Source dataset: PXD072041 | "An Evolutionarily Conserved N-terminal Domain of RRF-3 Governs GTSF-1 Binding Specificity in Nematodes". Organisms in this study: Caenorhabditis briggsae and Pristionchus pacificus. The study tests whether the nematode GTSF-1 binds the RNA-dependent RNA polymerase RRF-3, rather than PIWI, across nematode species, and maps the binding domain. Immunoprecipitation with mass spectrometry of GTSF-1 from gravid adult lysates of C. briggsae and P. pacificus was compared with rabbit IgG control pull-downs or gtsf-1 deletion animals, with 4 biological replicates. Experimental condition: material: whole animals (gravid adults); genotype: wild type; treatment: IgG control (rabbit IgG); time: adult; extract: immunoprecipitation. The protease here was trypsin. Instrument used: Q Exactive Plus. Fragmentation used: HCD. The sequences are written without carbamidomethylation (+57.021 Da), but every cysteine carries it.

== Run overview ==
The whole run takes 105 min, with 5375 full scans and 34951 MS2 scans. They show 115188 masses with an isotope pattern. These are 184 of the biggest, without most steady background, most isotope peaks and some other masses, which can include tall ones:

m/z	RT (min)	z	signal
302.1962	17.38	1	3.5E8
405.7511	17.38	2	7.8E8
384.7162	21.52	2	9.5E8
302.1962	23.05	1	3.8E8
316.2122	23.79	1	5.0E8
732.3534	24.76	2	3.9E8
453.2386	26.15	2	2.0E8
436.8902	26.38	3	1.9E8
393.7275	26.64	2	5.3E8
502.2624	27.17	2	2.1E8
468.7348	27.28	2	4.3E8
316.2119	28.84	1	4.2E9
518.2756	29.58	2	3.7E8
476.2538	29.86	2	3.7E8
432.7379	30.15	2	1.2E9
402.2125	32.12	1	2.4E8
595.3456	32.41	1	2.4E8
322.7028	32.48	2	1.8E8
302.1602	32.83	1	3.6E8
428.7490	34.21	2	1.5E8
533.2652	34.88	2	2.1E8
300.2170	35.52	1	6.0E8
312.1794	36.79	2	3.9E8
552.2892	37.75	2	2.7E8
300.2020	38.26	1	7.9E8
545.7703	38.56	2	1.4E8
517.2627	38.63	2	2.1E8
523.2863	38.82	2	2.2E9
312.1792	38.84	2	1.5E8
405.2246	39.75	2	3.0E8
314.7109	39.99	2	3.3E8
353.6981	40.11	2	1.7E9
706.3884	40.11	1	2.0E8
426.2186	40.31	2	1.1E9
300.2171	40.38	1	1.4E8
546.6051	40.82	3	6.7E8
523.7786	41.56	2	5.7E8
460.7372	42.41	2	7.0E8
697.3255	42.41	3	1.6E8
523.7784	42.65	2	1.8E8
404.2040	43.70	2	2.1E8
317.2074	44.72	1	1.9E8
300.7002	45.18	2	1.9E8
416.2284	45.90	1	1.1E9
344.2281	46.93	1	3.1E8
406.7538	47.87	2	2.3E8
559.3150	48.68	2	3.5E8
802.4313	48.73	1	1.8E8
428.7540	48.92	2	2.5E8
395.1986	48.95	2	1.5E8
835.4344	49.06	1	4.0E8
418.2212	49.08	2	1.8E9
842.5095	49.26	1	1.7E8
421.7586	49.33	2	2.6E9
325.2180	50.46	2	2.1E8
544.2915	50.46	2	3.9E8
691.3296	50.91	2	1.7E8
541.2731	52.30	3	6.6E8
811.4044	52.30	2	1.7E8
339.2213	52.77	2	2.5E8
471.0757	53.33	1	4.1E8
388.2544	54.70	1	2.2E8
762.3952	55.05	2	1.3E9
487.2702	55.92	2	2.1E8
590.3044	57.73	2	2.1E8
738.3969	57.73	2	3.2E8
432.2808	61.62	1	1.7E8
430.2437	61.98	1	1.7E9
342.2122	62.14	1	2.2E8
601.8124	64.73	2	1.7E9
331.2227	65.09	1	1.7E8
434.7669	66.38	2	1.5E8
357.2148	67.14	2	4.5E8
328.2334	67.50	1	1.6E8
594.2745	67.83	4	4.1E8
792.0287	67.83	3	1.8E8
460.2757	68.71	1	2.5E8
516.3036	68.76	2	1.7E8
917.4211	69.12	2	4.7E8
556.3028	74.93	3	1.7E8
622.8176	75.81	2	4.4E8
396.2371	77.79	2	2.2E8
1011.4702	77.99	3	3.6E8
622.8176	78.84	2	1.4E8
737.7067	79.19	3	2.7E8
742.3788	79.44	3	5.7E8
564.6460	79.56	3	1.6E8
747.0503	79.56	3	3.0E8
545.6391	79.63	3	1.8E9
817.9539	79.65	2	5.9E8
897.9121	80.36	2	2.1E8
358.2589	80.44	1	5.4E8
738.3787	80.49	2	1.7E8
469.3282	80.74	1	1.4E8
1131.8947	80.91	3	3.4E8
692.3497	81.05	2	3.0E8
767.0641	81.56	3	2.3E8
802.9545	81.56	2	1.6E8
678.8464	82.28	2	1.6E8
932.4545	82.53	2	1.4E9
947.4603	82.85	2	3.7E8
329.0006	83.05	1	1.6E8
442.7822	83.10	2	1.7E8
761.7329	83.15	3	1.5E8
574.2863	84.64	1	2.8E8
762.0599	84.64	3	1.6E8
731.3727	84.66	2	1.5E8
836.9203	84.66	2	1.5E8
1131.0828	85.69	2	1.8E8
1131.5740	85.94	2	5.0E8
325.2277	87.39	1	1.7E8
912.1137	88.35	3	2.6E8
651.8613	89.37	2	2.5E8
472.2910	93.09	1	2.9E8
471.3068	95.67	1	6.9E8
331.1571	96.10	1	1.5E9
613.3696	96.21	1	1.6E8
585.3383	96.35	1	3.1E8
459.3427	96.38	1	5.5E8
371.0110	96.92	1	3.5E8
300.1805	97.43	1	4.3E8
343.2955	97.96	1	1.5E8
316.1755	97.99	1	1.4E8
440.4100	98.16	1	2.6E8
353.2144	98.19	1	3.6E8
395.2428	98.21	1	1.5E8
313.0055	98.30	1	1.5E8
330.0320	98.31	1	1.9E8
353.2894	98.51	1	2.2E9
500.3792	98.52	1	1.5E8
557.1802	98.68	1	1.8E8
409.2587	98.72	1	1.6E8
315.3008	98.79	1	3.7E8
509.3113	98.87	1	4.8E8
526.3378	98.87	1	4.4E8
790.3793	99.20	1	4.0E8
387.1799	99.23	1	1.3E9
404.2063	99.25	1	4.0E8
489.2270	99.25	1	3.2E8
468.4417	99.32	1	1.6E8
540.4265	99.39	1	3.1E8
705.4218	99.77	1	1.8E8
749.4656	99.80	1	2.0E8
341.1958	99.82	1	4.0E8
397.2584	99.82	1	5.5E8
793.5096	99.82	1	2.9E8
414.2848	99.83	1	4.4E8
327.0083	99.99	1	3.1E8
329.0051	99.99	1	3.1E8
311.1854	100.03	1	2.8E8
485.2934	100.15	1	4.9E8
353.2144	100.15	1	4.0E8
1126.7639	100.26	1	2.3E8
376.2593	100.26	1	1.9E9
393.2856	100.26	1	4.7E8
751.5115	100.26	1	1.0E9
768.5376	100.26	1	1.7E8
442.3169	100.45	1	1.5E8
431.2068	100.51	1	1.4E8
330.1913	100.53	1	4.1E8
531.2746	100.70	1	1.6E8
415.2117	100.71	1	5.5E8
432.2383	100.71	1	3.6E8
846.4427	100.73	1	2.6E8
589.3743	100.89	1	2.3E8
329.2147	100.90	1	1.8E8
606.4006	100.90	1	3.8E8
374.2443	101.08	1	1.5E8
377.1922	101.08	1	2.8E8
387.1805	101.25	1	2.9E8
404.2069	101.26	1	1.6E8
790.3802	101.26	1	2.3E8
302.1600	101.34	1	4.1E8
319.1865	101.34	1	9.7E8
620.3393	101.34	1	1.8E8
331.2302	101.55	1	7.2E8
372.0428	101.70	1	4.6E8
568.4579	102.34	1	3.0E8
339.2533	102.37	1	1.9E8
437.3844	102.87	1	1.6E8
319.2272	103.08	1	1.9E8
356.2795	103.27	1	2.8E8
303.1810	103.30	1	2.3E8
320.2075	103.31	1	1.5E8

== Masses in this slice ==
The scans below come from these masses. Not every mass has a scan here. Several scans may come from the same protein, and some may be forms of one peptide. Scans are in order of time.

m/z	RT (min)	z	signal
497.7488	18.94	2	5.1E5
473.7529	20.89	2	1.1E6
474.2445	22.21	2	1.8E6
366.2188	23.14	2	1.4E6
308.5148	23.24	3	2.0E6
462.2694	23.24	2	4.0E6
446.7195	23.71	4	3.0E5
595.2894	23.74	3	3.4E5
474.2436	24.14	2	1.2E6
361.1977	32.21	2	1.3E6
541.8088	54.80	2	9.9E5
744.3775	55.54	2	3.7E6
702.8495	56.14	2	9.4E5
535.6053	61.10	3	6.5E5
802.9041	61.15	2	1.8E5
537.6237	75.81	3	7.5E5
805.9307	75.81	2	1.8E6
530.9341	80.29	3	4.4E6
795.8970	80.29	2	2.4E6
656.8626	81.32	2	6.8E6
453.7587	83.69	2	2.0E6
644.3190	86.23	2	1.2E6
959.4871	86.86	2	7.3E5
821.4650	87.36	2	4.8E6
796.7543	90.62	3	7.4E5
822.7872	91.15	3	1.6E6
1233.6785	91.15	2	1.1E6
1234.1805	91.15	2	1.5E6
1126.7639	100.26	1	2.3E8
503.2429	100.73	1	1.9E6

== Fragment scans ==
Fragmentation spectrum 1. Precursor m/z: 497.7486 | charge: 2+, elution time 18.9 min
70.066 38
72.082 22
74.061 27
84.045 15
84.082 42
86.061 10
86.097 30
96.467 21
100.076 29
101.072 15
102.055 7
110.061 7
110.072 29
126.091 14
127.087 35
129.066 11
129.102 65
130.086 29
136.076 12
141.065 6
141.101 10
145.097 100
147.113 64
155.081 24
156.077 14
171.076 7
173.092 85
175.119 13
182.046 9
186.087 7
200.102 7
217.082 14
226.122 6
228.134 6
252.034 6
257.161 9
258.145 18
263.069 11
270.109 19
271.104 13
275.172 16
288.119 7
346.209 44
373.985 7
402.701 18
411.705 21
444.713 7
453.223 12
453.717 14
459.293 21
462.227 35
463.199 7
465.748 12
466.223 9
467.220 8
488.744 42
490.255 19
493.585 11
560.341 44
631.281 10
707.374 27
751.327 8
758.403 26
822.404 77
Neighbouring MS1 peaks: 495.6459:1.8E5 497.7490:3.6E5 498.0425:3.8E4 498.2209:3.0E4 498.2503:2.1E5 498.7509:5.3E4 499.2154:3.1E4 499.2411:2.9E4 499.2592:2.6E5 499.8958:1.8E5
Top hit: ATDM[Oxidation]TLAQK, 99%
Source protein: Myo-1 (WBGene00117765, A0A2A6B5H4, Pristionchus pacificus)
Annotation: 74.061 (immonium T) | 84.045 (immonium Q-NH3) | 84.082 (immonium K-NH3) | 86.097 (immonium L/I) | 101.072 (immonium Q) | 129.102 (y1-H2O) | 130.086 (y1-NH3) | 145.097 (a2) | 147.113 (y1) | 155.081 (b2-H2O) | 173.092 (b2) | 200.102 (int AQ) | 217.082 (int TD) | 257.161 (y2-H2O) | 258.145 (y2-NH3) | 263.069 (int DM[Oxidation]) | 270.109 (b3-H2O) | 275.172 (y2) | 288.119 (b3) | 346.209 (y3) | 402.701 (y7-H2O++) | 411.705 (y7++) | 453.223 (y8-H2O++) | 453.717 (y8-NH3++) | 459.293 (y4) | 462.227 (y8++) | 465.748 (precursor-CH4SO++) | 488.744 (precursor-H2O++) | 560.341 (y5) | 631.281 (b6-H2O) | 707.374 (y6) | 758.403 (y7-CH4SO) | 822.404 (y7)

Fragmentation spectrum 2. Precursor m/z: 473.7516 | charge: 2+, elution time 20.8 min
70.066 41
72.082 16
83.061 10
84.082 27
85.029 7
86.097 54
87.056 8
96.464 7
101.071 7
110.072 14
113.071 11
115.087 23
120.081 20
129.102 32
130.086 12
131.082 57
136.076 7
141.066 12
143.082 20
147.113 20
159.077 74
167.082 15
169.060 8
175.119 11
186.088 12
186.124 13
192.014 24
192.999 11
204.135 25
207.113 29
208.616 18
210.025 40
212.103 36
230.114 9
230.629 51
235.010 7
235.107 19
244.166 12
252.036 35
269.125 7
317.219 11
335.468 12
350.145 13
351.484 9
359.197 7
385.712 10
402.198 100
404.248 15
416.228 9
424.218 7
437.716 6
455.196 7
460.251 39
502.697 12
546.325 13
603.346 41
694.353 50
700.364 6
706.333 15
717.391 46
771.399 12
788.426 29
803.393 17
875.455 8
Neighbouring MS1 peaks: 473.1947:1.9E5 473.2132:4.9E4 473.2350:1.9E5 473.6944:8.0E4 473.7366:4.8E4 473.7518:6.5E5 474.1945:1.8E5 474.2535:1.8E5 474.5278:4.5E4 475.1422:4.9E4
Top hit: ASANGAASLGK, 99%
Source protein: Fructose-bisphosphate aldolase (WBGene00276380, A0A2A6CHT8, Pristionchus pacificus)
Annotation: 84.082 (immonium K-NH3) | 86.097 (immonium L/I) | 87.056 (immonium N) | 129.102 (y1-H2O) | 130.086 (y1-NH3) | 131.082 (a2) | 141.066 (b2-H2O) | 147.113 (y1) | 159.077 (b2) | 186.124 (y2-H2O) | 204.135 (y2) | 212.103 (b3-H2O) | 230.114 (b3) | 317.219 (y3) | 359.197 (y8++) | 385.712 (y9-H2O++) | 404.248 (y4) | 546.325 (y6) | 603.346 (y7) | 700.364 (y8-NH3) | 717.391 (y8) | 771.399 (y9-NH3) | 788.426 (y9) | 875.455 (y10)

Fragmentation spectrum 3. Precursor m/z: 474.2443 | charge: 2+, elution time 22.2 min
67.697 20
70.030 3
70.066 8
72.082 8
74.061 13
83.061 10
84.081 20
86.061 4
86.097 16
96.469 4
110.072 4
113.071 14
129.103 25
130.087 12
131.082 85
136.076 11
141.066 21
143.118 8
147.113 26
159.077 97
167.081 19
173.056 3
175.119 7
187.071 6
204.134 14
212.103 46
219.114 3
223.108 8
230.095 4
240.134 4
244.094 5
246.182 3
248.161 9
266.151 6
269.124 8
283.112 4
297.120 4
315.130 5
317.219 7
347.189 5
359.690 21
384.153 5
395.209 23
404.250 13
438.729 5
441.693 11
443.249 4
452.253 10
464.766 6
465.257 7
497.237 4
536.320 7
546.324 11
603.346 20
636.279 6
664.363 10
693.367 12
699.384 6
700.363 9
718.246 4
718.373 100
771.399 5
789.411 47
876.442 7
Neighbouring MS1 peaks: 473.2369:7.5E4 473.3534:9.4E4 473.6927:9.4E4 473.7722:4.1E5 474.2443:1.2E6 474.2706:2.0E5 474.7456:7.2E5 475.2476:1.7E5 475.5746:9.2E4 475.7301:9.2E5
Compared with scan 2, the neutral mass is about 0.99 Da heavier. The peaks in common include scan 2's b2, y1, y2, y3, y4, y6 and y7. Moved by the same mass, divided by the ion's charge: scan 2's y8 to 718.373, y8++ to 359.690, y9 to 789.411, y10 to 876.442.
Top hit: ASAN[Deamidated]GAASLGK, 99%
Source protein: Fructose-bisphosphate aldolase (WBGene00276380, A0A2A6CHT8, Pristionchus pacificus)
Annotation: 84.081 (immonium K-NH3) | 86.097 (immonium L/I) | 129.103 (y1-H2O) | 130.087 (y1-NH3) | 131.082 (a2) | 141.066 (b2-H2O) | 147.113 (y1) | 159.077 (b2) | 173.056 (int N[Deamidated]G) | 187.071 (int AN[Deamidated]) | 204.134 (y2) | 212.103 (b3-H2O) | 244.094 (int AN[Deamidated]G) | 315.130 (int AN[Deamidated]GA) | 317.219 (y3) | 359.690 (y8++) | 384.153 (b5-H2O) | 395.209 (y9++) | 404.250 (y4) | 438.729 (y10++) | 546.324 (y6) | 603.346 (y7) | 700.363 (y8-H2O) | 718.373 (y8) | 771.399 (y9-H2O) | 789.411 (y9) | 876.442 (y10)

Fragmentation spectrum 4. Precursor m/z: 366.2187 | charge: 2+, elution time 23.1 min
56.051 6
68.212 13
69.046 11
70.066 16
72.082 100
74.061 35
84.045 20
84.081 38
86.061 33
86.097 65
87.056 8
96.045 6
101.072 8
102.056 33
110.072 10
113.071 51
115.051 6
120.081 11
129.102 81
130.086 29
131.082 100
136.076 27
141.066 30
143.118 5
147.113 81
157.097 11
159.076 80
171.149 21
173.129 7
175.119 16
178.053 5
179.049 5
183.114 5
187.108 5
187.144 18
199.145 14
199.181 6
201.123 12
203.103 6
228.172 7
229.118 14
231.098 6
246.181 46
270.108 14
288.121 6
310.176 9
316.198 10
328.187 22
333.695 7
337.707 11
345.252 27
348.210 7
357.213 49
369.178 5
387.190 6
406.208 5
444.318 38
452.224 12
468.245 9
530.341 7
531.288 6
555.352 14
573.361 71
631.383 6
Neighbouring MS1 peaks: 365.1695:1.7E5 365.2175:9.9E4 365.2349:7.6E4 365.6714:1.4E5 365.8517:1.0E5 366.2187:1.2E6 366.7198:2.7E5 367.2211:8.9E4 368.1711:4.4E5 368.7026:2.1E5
Top hit: ASEVVVK, 85%; alternatively none of these, 15%
Source protein: Uncharacterized protein (WBGene00283761, A0A2A6BIZ4, Pristionchus pacificus)
Annotation: 72.082 (immonium V) | 84.045 (immonium E-H2O) | 84.081 (immonium K-NH3) | 102.056 (immonium E) | 129.102 (y1-H2O) | 130.086 (y1-NH3) | 131.082 (a2) | 141.066 (b2-H2O) | 147.113 (y1) | 159.076 (b2) | 171.149 (int VV-CO) | 199.145 (int VV) | 201.123 (int EV-CO) | 228.172 (y2-H2O) | 229.118 (int EV) | 246.181 (y2) | 270.108 (b3-H2O) | 288.121 (b3) | 310.176 (int EVV-H2O) | 328.187 (int EVV) | 345.252 (y3) | 357.213 (precursor-H2O++) | 369.178 (b4-H2O) | 387.190 (b4) | 444.318 (y4) | 468.245 (b5-H2O) | 555.352 (y5-H2O) | 573.361 (y5)

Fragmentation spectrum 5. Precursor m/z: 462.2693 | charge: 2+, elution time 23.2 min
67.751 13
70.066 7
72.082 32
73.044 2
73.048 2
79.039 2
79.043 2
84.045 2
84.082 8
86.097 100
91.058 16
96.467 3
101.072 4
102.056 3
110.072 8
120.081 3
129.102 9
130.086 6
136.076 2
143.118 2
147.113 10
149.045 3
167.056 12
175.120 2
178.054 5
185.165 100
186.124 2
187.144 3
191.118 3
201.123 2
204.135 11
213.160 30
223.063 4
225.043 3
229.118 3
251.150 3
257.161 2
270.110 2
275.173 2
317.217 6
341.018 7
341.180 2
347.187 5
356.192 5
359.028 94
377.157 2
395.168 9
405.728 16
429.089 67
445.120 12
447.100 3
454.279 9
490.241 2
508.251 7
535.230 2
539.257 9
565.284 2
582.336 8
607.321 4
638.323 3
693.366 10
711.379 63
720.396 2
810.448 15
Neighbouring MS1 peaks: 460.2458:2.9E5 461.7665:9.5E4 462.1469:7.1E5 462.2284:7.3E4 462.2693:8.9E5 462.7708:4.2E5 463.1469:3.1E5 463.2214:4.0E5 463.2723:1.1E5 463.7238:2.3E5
Top hit: LVEQHLGK, 99%
Source protein: Myo-1 (WBGene00117765, A0A2A6B5H4, Pristionchus pacificus)
Annotation: 72.082 (immonium V) | 84.045 (immonium E-H2O) | 84.082 (immonium K-NH3) | 86.097 (immonium L/I) | 101.072 (immonium Q) | 102.056 (immonium E) | 110.072 (immonium H) | 129.102 (y1-H2O) | 130.086 (y1-NH3) | 147.113 (y1) | 185.165 (a2) | 186.124 (y2-H2O) | 201.123 (int VE-CO) | 204.135 (y2) | 213.160 (b2) | 229.118 (int VE) | 251.150 (int HL) | 317.217 (y3) | 347.187 (y6-H2O++) | 356.192 (y6++) | 377.157 (int EQH-H2O) | 395.168 (int EQH) | 405.728 (y7++) | 454.279 (y4) | 508.251 (int EQHL) | 582.336 (y5) | 607.321 (b5) | 693.366 (y6-H2O) | 711.379 (y6) | 810.448 (y7)

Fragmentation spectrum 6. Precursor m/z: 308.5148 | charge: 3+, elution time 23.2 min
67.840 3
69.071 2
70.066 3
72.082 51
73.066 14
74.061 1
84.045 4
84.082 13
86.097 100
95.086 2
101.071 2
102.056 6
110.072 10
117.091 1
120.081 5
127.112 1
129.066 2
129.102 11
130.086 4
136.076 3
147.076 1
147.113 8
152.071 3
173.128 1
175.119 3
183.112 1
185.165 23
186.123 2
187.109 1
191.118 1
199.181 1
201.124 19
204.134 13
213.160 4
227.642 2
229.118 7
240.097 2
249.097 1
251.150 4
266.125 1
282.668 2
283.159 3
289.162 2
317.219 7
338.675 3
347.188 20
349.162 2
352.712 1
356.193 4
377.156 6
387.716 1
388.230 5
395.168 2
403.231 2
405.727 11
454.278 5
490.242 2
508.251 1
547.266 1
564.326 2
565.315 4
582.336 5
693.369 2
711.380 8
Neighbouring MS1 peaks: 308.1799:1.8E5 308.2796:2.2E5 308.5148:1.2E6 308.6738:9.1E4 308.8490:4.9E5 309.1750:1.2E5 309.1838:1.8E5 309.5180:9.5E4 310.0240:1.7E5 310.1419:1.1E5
Same neutral mass as scan 5, at another charge and at about the same time. The peaks in common include scan 5's y1, y2, y3, y4, y5, y6, y6++ and y7++.
Top hit: LVEQHLGK, 99%
Source protein: Myo-1 (WBGene00117765, A0A2A6B5H4, Pristionchus pacificus)
Annotation: 72.082 (immonium V) | 74.061 (y1++) | 84.045 (immonium E-H2O) | 84.082 (immonium K-NH3) | 86.097 (immonium L/I) | 101.071 (immonium Q) | 102.056 (immonium E) | 110.072 (immonium H) | 129.102 (y1-H2O) | 130.086 (y1-NH3) | 147.113 (y1) | 185.165 (a2) | 186.123 (y2-H2O) | 187.109 (y2-NH3) | 201.124 (int VE-CO) | 204.134 (y2) | 213.160 (b2) | 227.642 (y4++) | 229.118 (int VE) | 251.150 (int HL) | 266.125 (int QH) | 283.159 (y5-NH3++) | 317.219 (y3) | 347.188 (y6-H2O++) | 356.193 (y6++) | 377.156 (int EQH-H2O) | 395.168 (int EQH) | 405.727 (y7++) | 454.278 (y4) | 508.251 (int EQHL) | 565.315 (y5-NH3) | 582.336 (y5) | 693.369 (y6-H2O) | 711.380 (y6)

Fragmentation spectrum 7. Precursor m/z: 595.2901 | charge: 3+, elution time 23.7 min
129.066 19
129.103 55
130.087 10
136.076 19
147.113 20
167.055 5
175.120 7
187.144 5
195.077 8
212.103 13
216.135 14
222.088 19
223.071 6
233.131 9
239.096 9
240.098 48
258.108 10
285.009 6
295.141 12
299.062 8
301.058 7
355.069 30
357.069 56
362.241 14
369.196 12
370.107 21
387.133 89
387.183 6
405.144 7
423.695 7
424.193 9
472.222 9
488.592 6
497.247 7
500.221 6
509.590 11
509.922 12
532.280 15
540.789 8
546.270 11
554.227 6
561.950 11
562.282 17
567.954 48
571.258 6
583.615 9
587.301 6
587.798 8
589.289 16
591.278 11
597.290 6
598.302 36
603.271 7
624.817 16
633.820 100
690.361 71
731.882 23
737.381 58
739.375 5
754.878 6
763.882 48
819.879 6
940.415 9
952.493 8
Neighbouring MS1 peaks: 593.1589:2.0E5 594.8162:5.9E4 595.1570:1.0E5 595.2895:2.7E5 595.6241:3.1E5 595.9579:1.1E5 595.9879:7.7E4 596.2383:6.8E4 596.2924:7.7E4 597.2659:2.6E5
Top hit: EQM[Oxidation]LADQSKPYDSKK, 99%
Source protein: Myo-1 (WBGene00117765, A0A2A6B5H4, Pristionchus pacificus)
Annotation: 129.103 (y1-H2O) | 130.087 (y1-NH3) | 136.076 (immonium Y) | 147.113 (y1) | 216.135 (int SK) | 240.098 (b2-H2O) | 258.108 (b2) | 362.241 (y3) | 369.196 (y6++) | 387.133 (b3-H2O) | 405.144 (b3) | 500.221 (b4-H2O) | 509.590 (y13+++) | 509.922 (y13+++ isotope) | 532.280 (y9-NH3++) | 540.789 (y9++) | 571.258 (b5-H2O) | 589.289 (precursor-H2O+++) | 591.278 (int PYDSK) | 598.302 (y10++) | 624.817 (y11-H2O++) | 633.820 (y11++) | 690.361 (y12++) | 731.882 (y13-CH4SO++) | 737.381 (y6) | 754.878 (y13-H2O++) | 763.882 (y13++)

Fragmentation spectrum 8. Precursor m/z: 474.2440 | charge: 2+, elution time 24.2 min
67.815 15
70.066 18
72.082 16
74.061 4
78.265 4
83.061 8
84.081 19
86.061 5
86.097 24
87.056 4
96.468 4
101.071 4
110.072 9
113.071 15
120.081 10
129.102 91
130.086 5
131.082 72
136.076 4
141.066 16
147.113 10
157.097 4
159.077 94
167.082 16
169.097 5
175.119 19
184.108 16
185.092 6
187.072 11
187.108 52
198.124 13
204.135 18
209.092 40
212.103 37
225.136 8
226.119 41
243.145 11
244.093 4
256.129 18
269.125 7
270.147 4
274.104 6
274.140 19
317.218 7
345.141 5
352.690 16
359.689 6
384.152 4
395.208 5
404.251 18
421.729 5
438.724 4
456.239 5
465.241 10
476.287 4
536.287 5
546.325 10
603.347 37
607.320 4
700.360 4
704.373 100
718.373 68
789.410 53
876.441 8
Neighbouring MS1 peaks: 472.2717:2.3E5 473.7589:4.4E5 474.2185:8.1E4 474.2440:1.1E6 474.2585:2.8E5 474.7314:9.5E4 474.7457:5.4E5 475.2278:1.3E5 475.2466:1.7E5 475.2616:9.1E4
Same precursor as scan 3, but 2 min later. The peaks in common include that scan's y6, y7, y8, y8++, y9, y9++, y10 and y10++.
Top hit: ASAN[Deamidated]GAASLGK, 99%
Source protein: Fructose-bisphosphate aldolase (WBGene00276380, A0A2A6CHT8, Pristionchus pacificus)
Annotation: 84.081 (immonium K-NH3) | 86.097 (immonium L/I) | 129.102 (y1-H2O) | 130.086 (y1-NH3) | 131.082 (a2) | 141.066 (b2-H2O) | 147.113 (y1) | 159.077 (b2) | 187.072 (int AN[Deamidated]) | 187.108 (y2-NH3) | 204.135 (y2) | 212.103 (b3-H2O) | 244.093 (int AN[Deamidated]G) | 274.104 (int SAN[Deamidated]) | 317.218 (y3) | 345.141 (b4) | 359.689 (y8++) | 384.152 (b5-H2O) | 395.208 (y9++) | 404.251 (y4) | 438.724 (y10++) | 465.241 (precursor-H2O++) | 546.325 (y6) | 603.347 (y7) | 700.360 (y8-H2O) | 718.373 (y8) | 789.410 (y9) | 876.441 (y10)

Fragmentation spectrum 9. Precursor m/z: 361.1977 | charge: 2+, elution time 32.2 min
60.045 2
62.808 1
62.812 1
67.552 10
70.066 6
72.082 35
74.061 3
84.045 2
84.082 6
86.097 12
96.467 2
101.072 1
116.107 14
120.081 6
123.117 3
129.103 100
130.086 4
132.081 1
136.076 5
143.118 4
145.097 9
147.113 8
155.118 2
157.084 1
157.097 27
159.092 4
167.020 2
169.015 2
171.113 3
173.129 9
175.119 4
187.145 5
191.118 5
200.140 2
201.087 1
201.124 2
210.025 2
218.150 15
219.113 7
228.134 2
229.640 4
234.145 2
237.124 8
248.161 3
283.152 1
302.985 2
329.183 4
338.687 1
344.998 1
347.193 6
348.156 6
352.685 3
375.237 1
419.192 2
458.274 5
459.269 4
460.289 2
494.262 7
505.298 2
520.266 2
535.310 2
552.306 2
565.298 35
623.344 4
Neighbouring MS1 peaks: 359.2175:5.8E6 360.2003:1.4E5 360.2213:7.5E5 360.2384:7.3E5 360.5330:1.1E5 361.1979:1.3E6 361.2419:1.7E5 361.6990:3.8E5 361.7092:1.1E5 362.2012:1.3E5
Top hit: GVAFEAK, 85%; alternatively none of these, 15%
Source protein: Proteasome subunit beta (WBGene00272488, A0A2A6BW52, Pristionchus pacificus)
Annotation: 72.082 (immonium V) | 84.045 (immonium E-H2O) | 84.082 (immonium K-NH3) | 120.081 (immonium F) | 129.103 (a2) | 130.086 (y1-NH3) | 143.118 (int VA-CO) | 147.113 (y1) | 157.097 (b2) | 171.113 (int VA) | 191.118 (int AF-CO) | 200.140 (a3) | 201.087 (int EA) | 201.124 (y2-NH3) | 218.150 (y2) | 219.113 (int AF) | 228.134 (b3) | 283.152 (y5++) | 329.183 (y3-H2O) | 347.193 (y3) | 348.156 (int AFE) | 352.685 (precursor-NH3++) | 419.192 (int AFEA) | 494.262 (y4) | 565.298 (y5)

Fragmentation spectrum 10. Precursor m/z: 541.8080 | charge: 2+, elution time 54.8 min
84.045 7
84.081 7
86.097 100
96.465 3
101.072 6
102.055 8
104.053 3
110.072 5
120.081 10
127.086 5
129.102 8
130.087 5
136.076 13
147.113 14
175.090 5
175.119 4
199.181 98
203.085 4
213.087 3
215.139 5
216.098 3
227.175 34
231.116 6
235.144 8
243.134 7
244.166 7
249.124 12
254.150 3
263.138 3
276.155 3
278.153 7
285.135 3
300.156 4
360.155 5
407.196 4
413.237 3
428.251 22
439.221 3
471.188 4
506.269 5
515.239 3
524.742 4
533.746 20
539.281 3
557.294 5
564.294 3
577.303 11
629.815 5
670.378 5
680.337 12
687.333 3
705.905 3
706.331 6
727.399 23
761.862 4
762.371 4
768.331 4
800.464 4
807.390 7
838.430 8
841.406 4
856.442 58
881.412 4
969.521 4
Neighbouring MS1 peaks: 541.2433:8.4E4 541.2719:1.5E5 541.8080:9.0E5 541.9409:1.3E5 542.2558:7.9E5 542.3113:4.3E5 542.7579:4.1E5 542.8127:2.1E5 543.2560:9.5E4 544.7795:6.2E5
Top hit: LIEGIEPSPK, 99%
Source protein: Uncharacterized protein (WBGene00101419, A0A2A6CSV5, Pristionchus pacificus)
Annotation: 84.045 (immonium E-H2O) | 84.081 (immonium K-NH3) | 86.097 (immonium L/I) | 102.055 (immonium E) | 129.102 (y1-H2O) | 130.087 (y1-NH3) | 147.113 (y1) | 199.181 (a2) | 215.139 (int IE-CO) | 227.175 (b2) | 243.134 (int IE) | 244.166 (y2) | 300.156 (int IEG) | 413.237 (b4) | 428.251 (y4) | 539.281 (y5-H2O) | 557.294 (y5) | 670.378 (y6) | 727.399 (y7) | 838.430 (y8-H2O) | 856.442 (y8) | 969.521 (y9)
Likely also present: EFTEAVEMK, charge 2, m/z 542.25; its peaks: 278.153 (y2) | 407.196 (y3) | 506.269 (y4) | 577.303 (y5) | 807.390 (y7)

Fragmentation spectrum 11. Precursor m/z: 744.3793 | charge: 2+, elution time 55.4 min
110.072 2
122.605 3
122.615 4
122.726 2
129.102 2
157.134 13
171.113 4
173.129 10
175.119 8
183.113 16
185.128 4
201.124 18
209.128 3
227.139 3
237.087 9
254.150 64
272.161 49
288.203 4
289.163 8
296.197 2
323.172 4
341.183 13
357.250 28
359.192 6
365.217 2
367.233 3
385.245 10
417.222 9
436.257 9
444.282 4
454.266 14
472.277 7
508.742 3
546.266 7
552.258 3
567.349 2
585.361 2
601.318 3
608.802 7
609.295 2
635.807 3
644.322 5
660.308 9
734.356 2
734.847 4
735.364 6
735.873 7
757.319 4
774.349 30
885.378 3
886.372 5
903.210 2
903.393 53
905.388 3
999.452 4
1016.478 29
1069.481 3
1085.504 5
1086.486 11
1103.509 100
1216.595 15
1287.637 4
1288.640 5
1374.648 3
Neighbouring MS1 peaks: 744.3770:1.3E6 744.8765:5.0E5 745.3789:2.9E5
Top hit: LSAISLENNEQNR, 99%
Source protein: Fructose-bisphosphate aldolase (WBGene00276380, A0A2A6CHT8, Pristionchus pacificus)
Annotation: 157.134 (int AI-CO) | 173.129 (a2) | 175.119 (y1) | 183.113 (b2-H2O) | 185.128 (int AI) | 201.124 (b2) | 254.150 (b3-H2O) | 272.161 (b3) | 289.163 (y2) | 357.250 (a4) | 359.192 (int SAIS) | 367.233 (b4-H2O) | 385.245 (b4) | 417.222 (y3) | 444.282 (a5) | 454.266 (b5-H2O) | 472.277 (b5) | 508.742 (y8++) | 546.266 (y4) | 552.258 (y9++) | 567.349 (b6-H2O) | 585.361 (b6) | 608.802 (y10++) | 635.807 (y11-NH3++) | 644.322 (y11++) | 660.308 (y5) | 757.319 (y6-NH3) | 774.349 (y6) | 885.378 (y7-H2O) | 886.372 (y7-NH3) | 903.393 (y7) | 999.452 (y8-NH3) | 1016.478 (y8) | 1085.504 (y9-H2O) | 1086.486 (y9-NH3) | 1103.509 (y9) | 1216.595 (y10) | 1287.637 (y11) | 1288.640 (y11 isotope)

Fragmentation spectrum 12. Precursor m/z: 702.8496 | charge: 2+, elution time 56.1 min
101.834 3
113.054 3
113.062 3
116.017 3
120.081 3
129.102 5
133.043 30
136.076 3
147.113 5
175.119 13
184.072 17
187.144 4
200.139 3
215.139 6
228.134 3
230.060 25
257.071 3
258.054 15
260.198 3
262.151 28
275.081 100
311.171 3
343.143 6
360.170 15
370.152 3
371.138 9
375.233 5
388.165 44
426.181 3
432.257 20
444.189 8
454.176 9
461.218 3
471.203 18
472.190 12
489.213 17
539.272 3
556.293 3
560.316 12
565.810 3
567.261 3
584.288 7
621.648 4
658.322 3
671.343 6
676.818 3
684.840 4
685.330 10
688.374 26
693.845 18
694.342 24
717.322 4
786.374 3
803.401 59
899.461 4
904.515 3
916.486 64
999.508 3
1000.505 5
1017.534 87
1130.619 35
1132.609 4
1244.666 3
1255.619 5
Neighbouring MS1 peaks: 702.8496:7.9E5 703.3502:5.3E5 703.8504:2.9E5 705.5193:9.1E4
Top hit: CNLTLDQQGISR, 99%
Source protein: Myo-1 (WBGene00117765, A0A2A6B5H4, Pristionchus pacificus)
Annotation: 133.043 (a1) | 175.119 (y1) | 187.144 (int LT-CO) | 200.139 (int NL-CO) | 215.139 (int LT) | 228.134 (int NL) | 257.071 (b2-H2O) | 258.054 (b2-NH3) | 262.151 (y2) | 275.081 (b2) | 360.170 (a3) | 370.152 (b3-H2O) | 371.138 (b3-NH3) | 375.233 (y3) | 388.165 (b3) | 432.257 (y4) | 461.218 (a4) | 471.203 (b4-H2O) | 472.190 (b4-NH3) | 489.213 (b4) | 560.316 (y5) | 565.810 (y10++) | 584.288 (b5-H2O) | 671.343 (y6-NH3) | 688.374 (y6) | 693.845 (precursor-H2O++) | 694.342 (precursor-NH3++) | 717.322 (b6) | 786.374 (y7-NH3) | 803.401 (y7) | 899.461 (y8-NH3) | 916.486 (y8) | 1000.505 (y9-NH3) | 1017.534 (y9) | 1130.619 (y10) | 1244.666 (y11)

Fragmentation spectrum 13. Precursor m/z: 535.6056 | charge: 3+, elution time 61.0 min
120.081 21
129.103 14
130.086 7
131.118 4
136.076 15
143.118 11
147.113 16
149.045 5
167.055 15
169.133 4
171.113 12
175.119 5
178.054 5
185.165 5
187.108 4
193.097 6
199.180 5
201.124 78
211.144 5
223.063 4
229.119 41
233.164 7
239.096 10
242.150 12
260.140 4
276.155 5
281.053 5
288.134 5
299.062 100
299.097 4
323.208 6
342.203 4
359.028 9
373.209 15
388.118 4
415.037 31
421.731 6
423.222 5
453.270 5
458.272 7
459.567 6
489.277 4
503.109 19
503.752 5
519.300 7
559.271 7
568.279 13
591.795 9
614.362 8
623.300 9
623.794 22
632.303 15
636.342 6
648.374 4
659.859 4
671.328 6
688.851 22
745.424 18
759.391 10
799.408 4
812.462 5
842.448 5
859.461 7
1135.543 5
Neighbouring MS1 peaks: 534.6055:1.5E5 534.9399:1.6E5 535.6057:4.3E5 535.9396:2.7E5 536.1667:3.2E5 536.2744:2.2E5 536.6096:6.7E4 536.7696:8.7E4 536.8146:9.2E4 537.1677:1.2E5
Top hit: DLLQEM[Oxidation]NPPKFEK, 99%
Source protein: Myo-1 (WBGene00117765, A0A2A6B5H4, Pristionchus pacificus)
Annotation: 120.081 (immonium F) | 129.103 (y1-H2O) | 130.086 (y1-NH3) | 147.113 (y1) | 201.124 (a2) | 229.119 (b2) | 242.150 (int LQ) | 276.155 (y2) | 323.208 (int PPK) | 342.203 (b3) | 373.209 (y6++) | 421.731 (y7-NH3++) | 423.222 (y3) | 459.567 (y11+++) | 503.752 (y8++) | 559.271 (y9-H2O++) | 568.279 (y9++) | 591.795 (b10++) | 623.300 (y10-H2O++) | 623.794 (y10-NH3++) | 632.303 (y10++) | 648.374 (y5) | 688.851 (y11++) | 745.424 (y6) | 842.448 (y7-NH3) | 859.461 (y7) | 1135.543 (y9)

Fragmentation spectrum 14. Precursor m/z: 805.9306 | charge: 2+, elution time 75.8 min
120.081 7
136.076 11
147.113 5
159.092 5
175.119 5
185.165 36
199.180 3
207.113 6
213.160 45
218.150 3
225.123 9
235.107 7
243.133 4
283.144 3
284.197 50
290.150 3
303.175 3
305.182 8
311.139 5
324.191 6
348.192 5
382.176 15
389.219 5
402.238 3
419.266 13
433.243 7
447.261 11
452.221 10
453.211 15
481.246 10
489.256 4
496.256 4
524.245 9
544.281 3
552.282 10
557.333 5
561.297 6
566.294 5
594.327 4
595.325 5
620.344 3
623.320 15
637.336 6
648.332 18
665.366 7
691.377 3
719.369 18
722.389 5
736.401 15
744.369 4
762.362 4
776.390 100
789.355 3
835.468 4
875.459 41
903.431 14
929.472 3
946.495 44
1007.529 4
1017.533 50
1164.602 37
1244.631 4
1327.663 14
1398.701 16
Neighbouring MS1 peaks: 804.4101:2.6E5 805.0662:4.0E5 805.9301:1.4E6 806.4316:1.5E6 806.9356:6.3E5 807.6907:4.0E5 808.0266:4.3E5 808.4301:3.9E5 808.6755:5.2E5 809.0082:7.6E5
Top hit: VIAYFAAVGASQQSAK, 99%
Source protein: Myo-1 (WBGene00117765, A0A2A6B5H4, Pristionchus pacificus)
Annotation: 120.081 (immonium F) | 136.076 (immonium Y) | 147.113 (y1) | 185.165 (a2) | 207.113 (int AY-CO) | 213.160 (b2) | 218.150 (y2) | 235.107 (int AY) | 283.144 (int YF-CO) | 284.197 (b3) | 290.150 (int FAA) | 305.182 (y3) | 311.139 (int YF) | 348.192 (int IAY) | 382.176 (int AYF) | 389.219 (int FAAV) | 419.266 (a4) | 433.243 (y4) | 447.261 (b4) | 453.211 (int AYFA) | 561.297 (y5) | 594.327 (b5) | 648.332 (y6) | 665.366 (b6) | 719.369 (y7) | 736.401 (b7) | 776.390 (y8) | 835.468 (b8) | 875.459 (y9) | 929.472 (y10-NH3) | 946.495 (y10) | 1017.533 (y11) | 1164.602 (y12) | 1327.663 (y13) | 1398.701 (y14)

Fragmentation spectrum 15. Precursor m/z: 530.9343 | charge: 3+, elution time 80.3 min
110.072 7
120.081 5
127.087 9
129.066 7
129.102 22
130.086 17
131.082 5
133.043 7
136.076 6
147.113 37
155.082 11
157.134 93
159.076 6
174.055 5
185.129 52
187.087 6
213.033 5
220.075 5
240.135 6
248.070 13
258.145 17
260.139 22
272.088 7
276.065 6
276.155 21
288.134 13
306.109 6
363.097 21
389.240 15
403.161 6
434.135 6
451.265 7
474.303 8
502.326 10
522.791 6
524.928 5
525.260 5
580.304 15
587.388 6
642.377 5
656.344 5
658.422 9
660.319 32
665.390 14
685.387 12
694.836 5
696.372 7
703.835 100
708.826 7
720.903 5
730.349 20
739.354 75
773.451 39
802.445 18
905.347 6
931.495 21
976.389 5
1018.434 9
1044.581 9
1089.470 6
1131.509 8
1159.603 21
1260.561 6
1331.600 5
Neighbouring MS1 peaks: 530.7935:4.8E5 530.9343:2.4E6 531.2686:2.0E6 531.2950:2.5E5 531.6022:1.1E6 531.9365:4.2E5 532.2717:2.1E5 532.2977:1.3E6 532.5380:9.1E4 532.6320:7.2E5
Top hit: LASCDIEHYLLEK, 99%
Source protein: Myo-1 (WBGene00117765, A0A2A6B5H4, Pristionchus pacificus)
Annotation: 110.072 (immonium H) | 129.102 (y1-H2O) | 130.086 (y1-NH3) | 131.082 (int AS-CO) | 133.043 (immonium C(cam)) | 136.076 (immonium Y) | 147.113 (y1) | 157.134 (a2) | 159.076 (int AS) | 185.129 (b2) | 220.075 (int SC-CO) | 248.070 (int SC) | 258.145 (y2-H2O) | 276.065 (int CD) | 276.155 (y2) | 363.097 (int SCD) | 389.240 (y3) | 434.135 (int ASCD) | 502.326 (y4) | 522.791 (y8++) | 524.928 (precursor-H2O+++) | 525.260 (precursor-NH3+++) | 580.304 (y9++) | 660.319 (y10++) | 665.390 (y5) | 694.836 (y11-H2O++) | 703.835 (y11++) | 730.349 (y12-H2O++) | 739.354 (y12++) | 802.445 (y6) | 931.495 (y7) | 1044.581 (y8) | 1089.470 (b9) | 1159.603 (y9)

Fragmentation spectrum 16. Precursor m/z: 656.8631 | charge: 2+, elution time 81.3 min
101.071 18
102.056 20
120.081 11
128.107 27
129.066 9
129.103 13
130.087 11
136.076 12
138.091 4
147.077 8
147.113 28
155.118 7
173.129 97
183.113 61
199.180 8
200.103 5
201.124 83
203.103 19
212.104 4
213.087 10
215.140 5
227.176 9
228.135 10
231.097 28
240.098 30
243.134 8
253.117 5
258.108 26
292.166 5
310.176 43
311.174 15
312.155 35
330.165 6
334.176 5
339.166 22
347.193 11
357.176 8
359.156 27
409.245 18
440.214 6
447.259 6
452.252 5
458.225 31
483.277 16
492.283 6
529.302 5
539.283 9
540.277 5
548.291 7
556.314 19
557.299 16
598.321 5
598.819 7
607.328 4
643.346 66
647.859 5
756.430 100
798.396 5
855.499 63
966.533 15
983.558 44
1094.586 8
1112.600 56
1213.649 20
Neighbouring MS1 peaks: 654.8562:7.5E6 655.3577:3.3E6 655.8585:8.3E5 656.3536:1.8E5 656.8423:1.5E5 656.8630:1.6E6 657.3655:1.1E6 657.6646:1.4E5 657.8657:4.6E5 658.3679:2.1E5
Top hit: VTEQVLSFVYK, 99%
Source protein: Fructose-bisphosphate aldolase (WBGene00276380, A0A2A6CHT8, Pristionchus pacificus)
Annotation: 101.071 (immonium Q) | 102.056 (immonium E) | 120.081 (immonium F) | 129.103 (y1-H2O) | 130.087 (y1-NH3) | 136.076 (immonium Y) | 147.113 (y1) | 173.129 (a2) | 183.113 (b2-H2O) | 201.124 (b2) | 203.103 (int TE-CO) | 213.087 (int TE-H2O) | 228.135 (int QV) | 231.097 (int TE) | 240.098 (int EQ-H2O) | 258.108 (int EQ) | 292.166 (y2-H2O) | 310.176 (y2) | 312.155 (b3-H2O) | 330.165 (b3) | 334.176 (int SFV) | 339.166 (int EQV-H2O) | 357.176 (int EQV) | 359.156 (int TEQ) | 409.245 (y3) | 440.214 (b4-H2O) | 447.259 (int VLSF) | 458.225 (b4) | 483.277 (y8-H2O++) | 492.283 (y8++) | 529.302 (a5) | 539.283 (b5-H2O) | 548.291 (y9-NH3++) | 556.314 (y4) | 557.299 (b5) | 598.321 (y10-H2O++) | 598.819 (y10-NH3++) | 607.328 (y10++) | 643.346 (y5) | 647.859 (precursor-H2O++) | 756.430 (y6) | 855.499 (y7) | 966.533 (y8-NH3) | 983.558 (y8) | 1094.586 (y9-H2O) | 1112.600 (y9) | 1213.649 (y10)

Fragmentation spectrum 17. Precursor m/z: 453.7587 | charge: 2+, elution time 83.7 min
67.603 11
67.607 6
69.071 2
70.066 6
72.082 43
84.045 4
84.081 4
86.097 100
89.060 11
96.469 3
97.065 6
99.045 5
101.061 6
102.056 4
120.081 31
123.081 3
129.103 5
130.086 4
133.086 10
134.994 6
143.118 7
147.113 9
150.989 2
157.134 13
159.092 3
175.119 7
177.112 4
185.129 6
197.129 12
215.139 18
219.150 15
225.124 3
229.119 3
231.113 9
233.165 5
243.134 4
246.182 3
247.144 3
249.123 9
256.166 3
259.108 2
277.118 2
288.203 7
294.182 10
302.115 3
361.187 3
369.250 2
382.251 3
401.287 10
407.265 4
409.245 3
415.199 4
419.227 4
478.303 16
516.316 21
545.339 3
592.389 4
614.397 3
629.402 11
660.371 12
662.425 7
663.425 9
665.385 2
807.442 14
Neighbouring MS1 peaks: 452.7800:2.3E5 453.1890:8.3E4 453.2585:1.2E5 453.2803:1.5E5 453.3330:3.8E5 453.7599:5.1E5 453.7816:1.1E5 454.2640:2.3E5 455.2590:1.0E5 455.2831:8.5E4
Top hit: VFDWLVK, 95%
Source protein: Myo-1 (WBGene00117765, A0A2A6B5H4, Pristionchus pacificus)
Annotation: 72.082 (immonium V) | 84.081 (immonium K-NH3) | 86.097 (immonium L/I) | 120.081 (immonium F) | 129.103 (y1-H2O) | 130.086 (y1-NH3) | 147.113 (y1) | 159.092 (immonium W) | 219.150 (a2) | 246.182 (y2) | 247.144 (b2) | 302.115 (int DW) | 415.199 (int DWL) | 545.339 (y4) | 660.371 (y5) | 807.442 (y6)

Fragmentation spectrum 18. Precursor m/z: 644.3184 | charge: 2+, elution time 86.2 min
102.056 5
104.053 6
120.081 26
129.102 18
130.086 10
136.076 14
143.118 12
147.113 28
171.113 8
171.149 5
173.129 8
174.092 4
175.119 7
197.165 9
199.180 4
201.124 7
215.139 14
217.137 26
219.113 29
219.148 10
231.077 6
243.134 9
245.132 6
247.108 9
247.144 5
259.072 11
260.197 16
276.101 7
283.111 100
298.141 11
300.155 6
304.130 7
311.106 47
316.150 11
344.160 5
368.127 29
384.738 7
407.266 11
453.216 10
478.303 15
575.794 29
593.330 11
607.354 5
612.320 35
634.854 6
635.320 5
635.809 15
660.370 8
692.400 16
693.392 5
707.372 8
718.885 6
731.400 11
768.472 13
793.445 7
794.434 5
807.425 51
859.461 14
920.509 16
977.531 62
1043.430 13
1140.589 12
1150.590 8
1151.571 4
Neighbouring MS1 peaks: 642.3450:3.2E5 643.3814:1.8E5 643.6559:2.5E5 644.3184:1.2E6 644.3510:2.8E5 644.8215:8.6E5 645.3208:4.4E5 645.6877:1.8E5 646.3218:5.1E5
Top hit: M[Oxidation]YGIDVDAFLK, 99%
Source protein: Myo-1 (WBGene00117765, A0A2A6B5H4, Pristionchus pacificus)
Annotation: 104.053 (immonium M) | 120.081 (immonium F) | 129.102 (y1-H2O) | 130.086 (y1-NH3) | 136.076 (immonium Y) | 143.118 (int GI-CO) | 147.113 (y1) | 171.113 (int GI) | 219.113 (int AF) | 247.108 (b2-CH4SO) | 260.197 (y2) | 283.111 (a2) | 304.130 (b3-CH4SO) | 311.106 (b2) | 368.127 (b3) | 407.266 (y3) | 478.303 (y4) | 593.330 (y5) | 612.320 (precursor-CH4SO++) | 635.809 (precursor-NH3++) | 692.400 (y6) | 807.425 (y7) | 920.509 (y8) | 977.531 (y9) | 1140.589 (y10)

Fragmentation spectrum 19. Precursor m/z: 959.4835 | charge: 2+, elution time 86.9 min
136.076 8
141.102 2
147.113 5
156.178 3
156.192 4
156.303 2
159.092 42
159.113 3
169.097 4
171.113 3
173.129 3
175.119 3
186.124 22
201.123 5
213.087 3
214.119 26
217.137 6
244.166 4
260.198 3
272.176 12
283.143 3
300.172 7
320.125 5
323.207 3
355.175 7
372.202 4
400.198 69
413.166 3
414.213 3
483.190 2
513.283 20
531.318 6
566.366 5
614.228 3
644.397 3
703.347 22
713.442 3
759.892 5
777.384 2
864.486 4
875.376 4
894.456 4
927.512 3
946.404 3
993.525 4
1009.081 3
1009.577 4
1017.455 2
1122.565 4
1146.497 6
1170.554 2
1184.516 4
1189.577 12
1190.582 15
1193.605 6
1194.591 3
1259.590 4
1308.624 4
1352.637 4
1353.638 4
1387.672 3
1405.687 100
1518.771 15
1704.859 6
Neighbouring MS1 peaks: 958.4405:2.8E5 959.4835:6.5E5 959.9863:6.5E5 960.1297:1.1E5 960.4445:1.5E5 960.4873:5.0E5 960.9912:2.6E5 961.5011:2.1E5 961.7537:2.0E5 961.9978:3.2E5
Top hit: NVWLPDAEEGYIAAEIK, 99%
Source protein: Myo-1 (WBGene00117765, A0A2A6B5H4, Pristionchus pacificus)
Annotation: 136.076 (immonium Y) | 147.113 (y1) | 159.092 (immonium W) | 186.124 (a2) | 213.087 (int PD) | 214.119 (b2) | 260.198 (y2) | 272.176 (int WL-CO) | 300.172 (int WL) | 372.202 (a3) | 400.198 (b3) | 413.166 (int PDAE) | 513.283 (b4) | 531.318 (y5) | 644.397 (y6) | 703.347 (y13++) | 759.892 (y14++) | 864.486 (y8) | 993.525 (y9) | 1122.565 (y10) | 1193.605 (y11) | 1308.624 (y12) | 1405.687 (y13) | 1518.771 (y14) | 1704.859 (y15)

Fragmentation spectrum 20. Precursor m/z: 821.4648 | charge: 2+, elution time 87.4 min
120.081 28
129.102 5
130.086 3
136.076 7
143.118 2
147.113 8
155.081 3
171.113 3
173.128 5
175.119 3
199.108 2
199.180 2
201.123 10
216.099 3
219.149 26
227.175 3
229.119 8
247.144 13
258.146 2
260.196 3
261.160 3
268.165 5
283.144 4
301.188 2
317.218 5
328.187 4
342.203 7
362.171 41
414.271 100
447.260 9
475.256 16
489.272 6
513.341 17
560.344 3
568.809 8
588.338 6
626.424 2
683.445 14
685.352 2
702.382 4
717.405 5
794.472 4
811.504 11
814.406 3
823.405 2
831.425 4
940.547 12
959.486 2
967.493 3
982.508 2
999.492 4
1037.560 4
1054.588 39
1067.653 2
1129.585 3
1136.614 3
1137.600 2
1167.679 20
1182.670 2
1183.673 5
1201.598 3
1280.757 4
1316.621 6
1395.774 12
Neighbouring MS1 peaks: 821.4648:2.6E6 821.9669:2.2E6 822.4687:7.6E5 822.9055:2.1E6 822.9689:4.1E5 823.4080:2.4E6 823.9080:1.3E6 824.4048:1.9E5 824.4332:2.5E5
Top hit: FVDLLNEQGIVPGIK, 99%
Source protein: Fructose-bisphosphate aldolase (WBGene00276380, A0A2A6CHT8, Pristionchus pacificus)
Annotation: 120.081 (immonium F) | 129.102 (y1-H2O) | 130.086 (y1-NH3) | 143.118 (int GI-CO) | 147.113 (y1) | 155.081 (int PG) | 171.113 (int GI) | 199.180 (int LL-CO) | 201.123 (int DL-CO) | 219.149 (a2) | 227.175 (int LL) | 229.119 (int DL) | 247.144 (b2) | 260.196 (y2) | 268.165 (int PGI) | 317.218 (y3) | 328.187 (int VDL) | 342.203 (int DLL) | 362.171 (b3) | 414.271 (y4) | 447.260 (a4) | 475.256 (b4) | 513.341 (y5) | 560.344 (a5) | 588.338 (b5) | 626.424 (y6) | 683.445 (y7) | 685.352 (b6-NH3) | 702.382 (b6) | 794.472 (y8-NH3) | 811.504 (y8) | 814.406 (b7-NH3) | 831.425 (b7) | 940.547 (y9) | 959.486 (b8) | 1037.560 (y10-NH3) | 1054.588 (y10) | 1129.585 (b10) | 1167.679 (y11) | 1280.757 (y12) | 1395.774 (y13)

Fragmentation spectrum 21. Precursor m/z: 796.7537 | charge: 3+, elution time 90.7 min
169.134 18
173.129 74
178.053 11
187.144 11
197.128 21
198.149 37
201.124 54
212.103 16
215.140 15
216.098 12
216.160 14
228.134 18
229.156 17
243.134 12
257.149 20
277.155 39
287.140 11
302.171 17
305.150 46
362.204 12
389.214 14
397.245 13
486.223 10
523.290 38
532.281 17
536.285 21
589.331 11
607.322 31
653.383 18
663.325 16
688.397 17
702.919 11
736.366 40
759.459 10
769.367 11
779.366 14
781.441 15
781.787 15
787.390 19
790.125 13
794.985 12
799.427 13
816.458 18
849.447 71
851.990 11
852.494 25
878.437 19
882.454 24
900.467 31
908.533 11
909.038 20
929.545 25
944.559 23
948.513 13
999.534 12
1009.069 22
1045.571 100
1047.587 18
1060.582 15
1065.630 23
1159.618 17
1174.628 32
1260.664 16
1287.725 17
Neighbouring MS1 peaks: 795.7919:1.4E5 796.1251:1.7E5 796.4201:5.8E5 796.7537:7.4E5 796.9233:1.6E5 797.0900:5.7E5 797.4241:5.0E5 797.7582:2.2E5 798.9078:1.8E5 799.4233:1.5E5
Top hit: TVTLEDQIVQTNPVLEAFGNAK picked at isotope +1, 98%
Source protein: Myo-1 (WBGene00117765, A0A2A6B5H4, Pristionchus pacificus)
Annotation: 169.134 (int PV-CO) | 173.129 (a2) | 187.144 (int TL-CO) | 197.128 (int PV) | 201.124 (b2) | 212.103 (int NP) | 215.140 (int TL) | 216.098 (int TN) | 228.134 (int VQ) | 243.134 (int LE) | 302.171 (b3) | 389.214 (y4) | 397.245 (b4-H2O) | 486.223 (int LEDQ) | 523.290 (y10++) | 536.285 (y5) | 607.322 (y6) | 736.366 (y7) | 769.367 (b7-H2O) | 787.390 (b7) | 849.447 (y8) | 882.454 (b8-H2O) | 900.467 (b8) | 948.513 (y9) | 999.534 (b9) | 1045.571 (y10) | 1159.618 (y11) | 1260.664 (y12)

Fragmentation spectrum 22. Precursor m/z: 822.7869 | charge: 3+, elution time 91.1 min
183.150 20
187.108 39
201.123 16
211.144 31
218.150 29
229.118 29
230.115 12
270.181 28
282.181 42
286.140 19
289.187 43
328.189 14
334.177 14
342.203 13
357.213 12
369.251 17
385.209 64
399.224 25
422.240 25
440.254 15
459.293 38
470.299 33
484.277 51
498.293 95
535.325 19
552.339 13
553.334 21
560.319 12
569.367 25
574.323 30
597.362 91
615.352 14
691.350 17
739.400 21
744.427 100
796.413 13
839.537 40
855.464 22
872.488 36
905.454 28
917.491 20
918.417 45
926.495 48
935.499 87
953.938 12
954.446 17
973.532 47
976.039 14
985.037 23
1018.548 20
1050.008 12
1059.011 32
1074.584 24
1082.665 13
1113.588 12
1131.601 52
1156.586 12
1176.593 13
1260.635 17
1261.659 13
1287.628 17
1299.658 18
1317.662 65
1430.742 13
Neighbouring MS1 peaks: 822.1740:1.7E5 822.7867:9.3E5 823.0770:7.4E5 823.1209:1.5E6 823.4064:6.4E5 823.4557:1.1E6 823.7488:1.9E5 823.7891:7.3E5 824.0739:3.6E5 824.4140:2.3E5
Top hit: LDLGVVPLAGTIGEGTTQGLDGLAAK, 99%
Source protein: Fructose-bisphosphate aldolase (WBGene00276380, A0A2A6CHT8, Pristionchus pacificus)
Annotation: 183.150 (int PL-CO) | 201.123 (a2) | 211.144 (int PL) | 218.150 (y2) | 229.118 (b2) | 230.115 (int TQ) | 270.181 (int LGV) | 282.181 (int PLA) | 286.140 (int DLG) | 289.187 (y3) | 342.203 (b3) | 369.251 (int LGVV) | 385.209 (int DLGV) | 399.224 (b4) | 440.254 (int PLAGT) | 459.293 (y5) | 470.299 (a5) | 498.293 (b5) | 553.334 (int PLAGTI) | 569.367 (a6) | 574.323 (y6) | 597.362 (b6) | 744.427 (y8) | 855.464 (y9-NH3) | 872.488 (y9) | 926.495 (y20-H2O++) | 935.499 (y20++) | 973.532 (y10) | 985.037 (y21++) | 1074.584 (y11) | 1113.588 (y12-H2O) | 1131.601 (y12) | 1260.635 (y13) | 1299.658 (y14-H2O) | 1317.662 (y14) | 1430.742 (y15)

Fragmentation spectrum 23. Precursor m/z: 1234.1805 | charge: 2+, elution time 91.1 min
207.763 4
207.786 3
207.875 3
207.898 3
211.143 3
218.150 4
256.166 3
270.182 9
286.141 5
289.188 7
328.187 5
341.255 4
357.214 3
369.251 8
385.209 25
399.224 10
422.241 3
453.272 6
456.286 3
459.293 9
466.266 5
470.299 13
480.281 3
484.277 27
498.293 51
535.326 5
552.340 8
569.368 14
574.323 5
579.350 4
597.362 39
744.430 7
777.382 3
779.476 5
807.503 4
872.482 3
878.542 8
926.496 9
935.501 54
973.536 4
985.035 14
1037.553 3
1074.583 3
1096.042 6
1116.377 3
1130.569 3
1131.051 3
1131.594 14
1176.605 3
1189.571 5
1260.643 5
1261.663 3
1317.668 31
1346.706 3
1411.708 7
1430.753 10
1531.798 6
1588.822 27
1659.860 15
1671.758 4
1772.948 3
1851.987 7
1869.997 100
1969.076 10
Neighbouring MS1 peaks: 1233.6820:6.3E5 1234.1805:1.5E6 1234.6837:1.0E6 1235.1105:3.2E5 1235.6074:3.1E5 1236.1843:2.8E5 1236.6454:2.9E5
Top hit: LDLGVVPLAGTIGEGTTQGLDGLAAK picked at isotope +1, 98%
Source protein: Fructose-bisphosphate aldolase (WBGene00276380, A0A2A6CHT8, Pristionchus pacificus)
Annotation: 211.143 (int PL) | 218.150 (y2) | 256.166 (int GVV) | 270.182 (int LGV) | 286.141 (int DLG) | 289.188 (y3) | 369.251 (int LGVV) | 385.209 (int DLGV) | 399.224 (b4) | 459.293 (y5) | 470.299 (a5) | 480.281 (b5-H2O) | 498.293 (b5) | 569.368 (a6) | 574.323 (y6) | 579.350 (b6-H2O) | 597.362 (b6) | 744.430 (y8) | 807.503 (b8) | 872.482 (y9) | 878.542 (b9) | 926.496 (y20-H2O++) | 935.501 (y20++) | 973.536 (y10) | 985.035 (y21++) | 1074.583 (y11) | 1131.594 (y12) | 1260.643 (y13) | 1317.668 (y14) | 1430.753 (y15) | 1531.798 (y16) | 1588.822 (y17) | 1659.860 (y18) | 1772.948 (y19) | 1851.987 (y20-H2O) | 1869.997 (y20) | 1969.076 (y21)

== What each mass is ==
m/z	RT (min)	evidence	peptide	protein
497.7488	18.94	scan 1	ATDM[Oxidation]TLAQK	Myo-1 (A0A2A6B5H4)
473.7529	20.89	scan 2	ASANGAASLGK	Fructose-bisphosphate aldolase (A0A2A6CHT8)
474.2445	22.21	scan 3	ASAN[Deamidated]GAASLGK	Fructose-bisphosphate aldolase (A0A2A6CHT8)
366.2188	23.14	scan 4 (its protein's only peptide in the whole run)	ASEVVVK	Uncharacterized protein (A0A2A6BIZ4) (rests on one peptide)
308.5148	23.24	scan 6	LVEQHLGK	Myo-1 (A0A2A6B5H4)
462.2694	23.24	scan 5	LVEQHLGK	Myo-1 (A0A2A6B5H4)
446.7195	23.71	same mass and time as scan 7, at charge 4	EQM[Oxidation]LADQSKPYDSKK	Myo-1 (A0A2A6B5H4)
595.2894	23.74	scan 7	EQM[Oxidation]LADQSKPYDSKK	Myo-1 (A0A2A6B5H4)
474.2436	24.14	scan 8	ASAN[Deamidated]GAASLGK	Fructose-bisphosphate aldolase (A0A2A6CHT8)
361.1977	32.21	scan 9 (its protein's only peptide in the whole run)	GVAFEAK	Proteasome subunit beta (A0A2A6BW52) (rests on one peptide)
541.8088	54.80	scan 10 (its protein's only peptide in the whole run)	LIEGIEPSPK	Uncharacterized protein (A0A2A6CSV5) (rests on one peptide)
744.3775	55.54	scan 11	LSAISLENNEQNR	Fructose-bisphosphate aldolase (A0A2A6CHT8)
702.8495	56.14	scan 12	CNLTLDQQGISR	Myo-1 (A0A2A6B5H4)
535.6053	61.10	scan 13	DLLQEM[Oxidation]NPPKFEK	Myo-1 (A0A2A6B5H4)
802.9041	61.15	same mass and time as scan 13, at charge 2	DLLQEM[Oxidation]NPPKFEK	Myo-1 (A0A2A6B5H4)
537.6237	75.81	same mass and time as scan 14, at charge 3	VIAYFAAVGASQQSAK	Myo-1 (A0A2A6B5H4)
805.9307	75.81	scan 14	VIAYFAAVGASQQSAK	Myo-1 (A0A2A6B5H4)
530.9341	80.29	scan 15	LASCDIEHYLLEK	Myo-1 (A0A2A6B5H4)
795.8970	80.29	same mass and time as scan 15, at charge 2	LASCDIEHYLLEK	Myo-1 (A0A2A6B5H4)
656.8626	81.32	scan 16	VTEQVLSFVYK	Fructose-bisphosphate aldolase (A0A2A6CHT8)
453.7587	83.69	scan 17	VFDWLVK	Myo-1 (A0A2A6B5H4)
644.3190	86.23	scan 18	M[Oxidation]YGIDVDAFLK	Myo-1 (A0A2A6B5H4)
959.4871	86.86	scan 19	NVWLPDAEEGYIAAEIK	Myo-1 (A0A2A6B5H4)
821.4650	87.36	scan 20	FVDLLNEQGIVPGIK	Fructose-bisphosphate aldolase (A0A2A6CHT8)
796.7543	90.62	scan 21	TVTLEDQIVQTNPVLEAFGNAK picked at isotope +1	Myo-1 (A0A2A6B5H4)
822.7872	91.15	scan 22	LDLGVVPLAGTIGEGTTQGLDGLAAK	Fructose-bisphosphate aldolase (A0A2A6CHT8)
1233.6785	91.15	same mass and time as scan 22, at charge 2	LDLGVVPLAGTIGEGTTQGLDGLAAK	Fructose-bisphosphate aldolase (A0A2A6CHT8)
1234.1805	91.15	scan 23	LDLGVVPLAGTIGEGTTQGLDGLAAK picked at isotope +1	Fructose-bisphosphate aldolase (A0A2A6CHT8)
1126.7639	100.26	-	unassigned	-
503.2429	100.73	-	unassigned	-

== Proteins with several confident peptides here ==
- Scans 1, 5, 6, 7, 12, 13, 14, 15, 17, 18, 19 and 21: 11 peptides of Myo-1 (WBGene00117765, A0A2A6B5H4, Pristionchus pacificus). These scans cover residues 20-51, 72-84, 189-204, 210-231, 255-267, 384-394, 432-438, 440-451 and 541-557 of its 1889 residues.
- Scans 2, 3, 8, 11, 16, 20, 22 and 23: 5 peptides of Fructose-bisphosphate aldolase (WBGene00276380, A0A2A6CHT8, Pristionchus pacificus). These scans cover residues 48-60, 97-137, 208-218 and 335-345 of its 501 residues.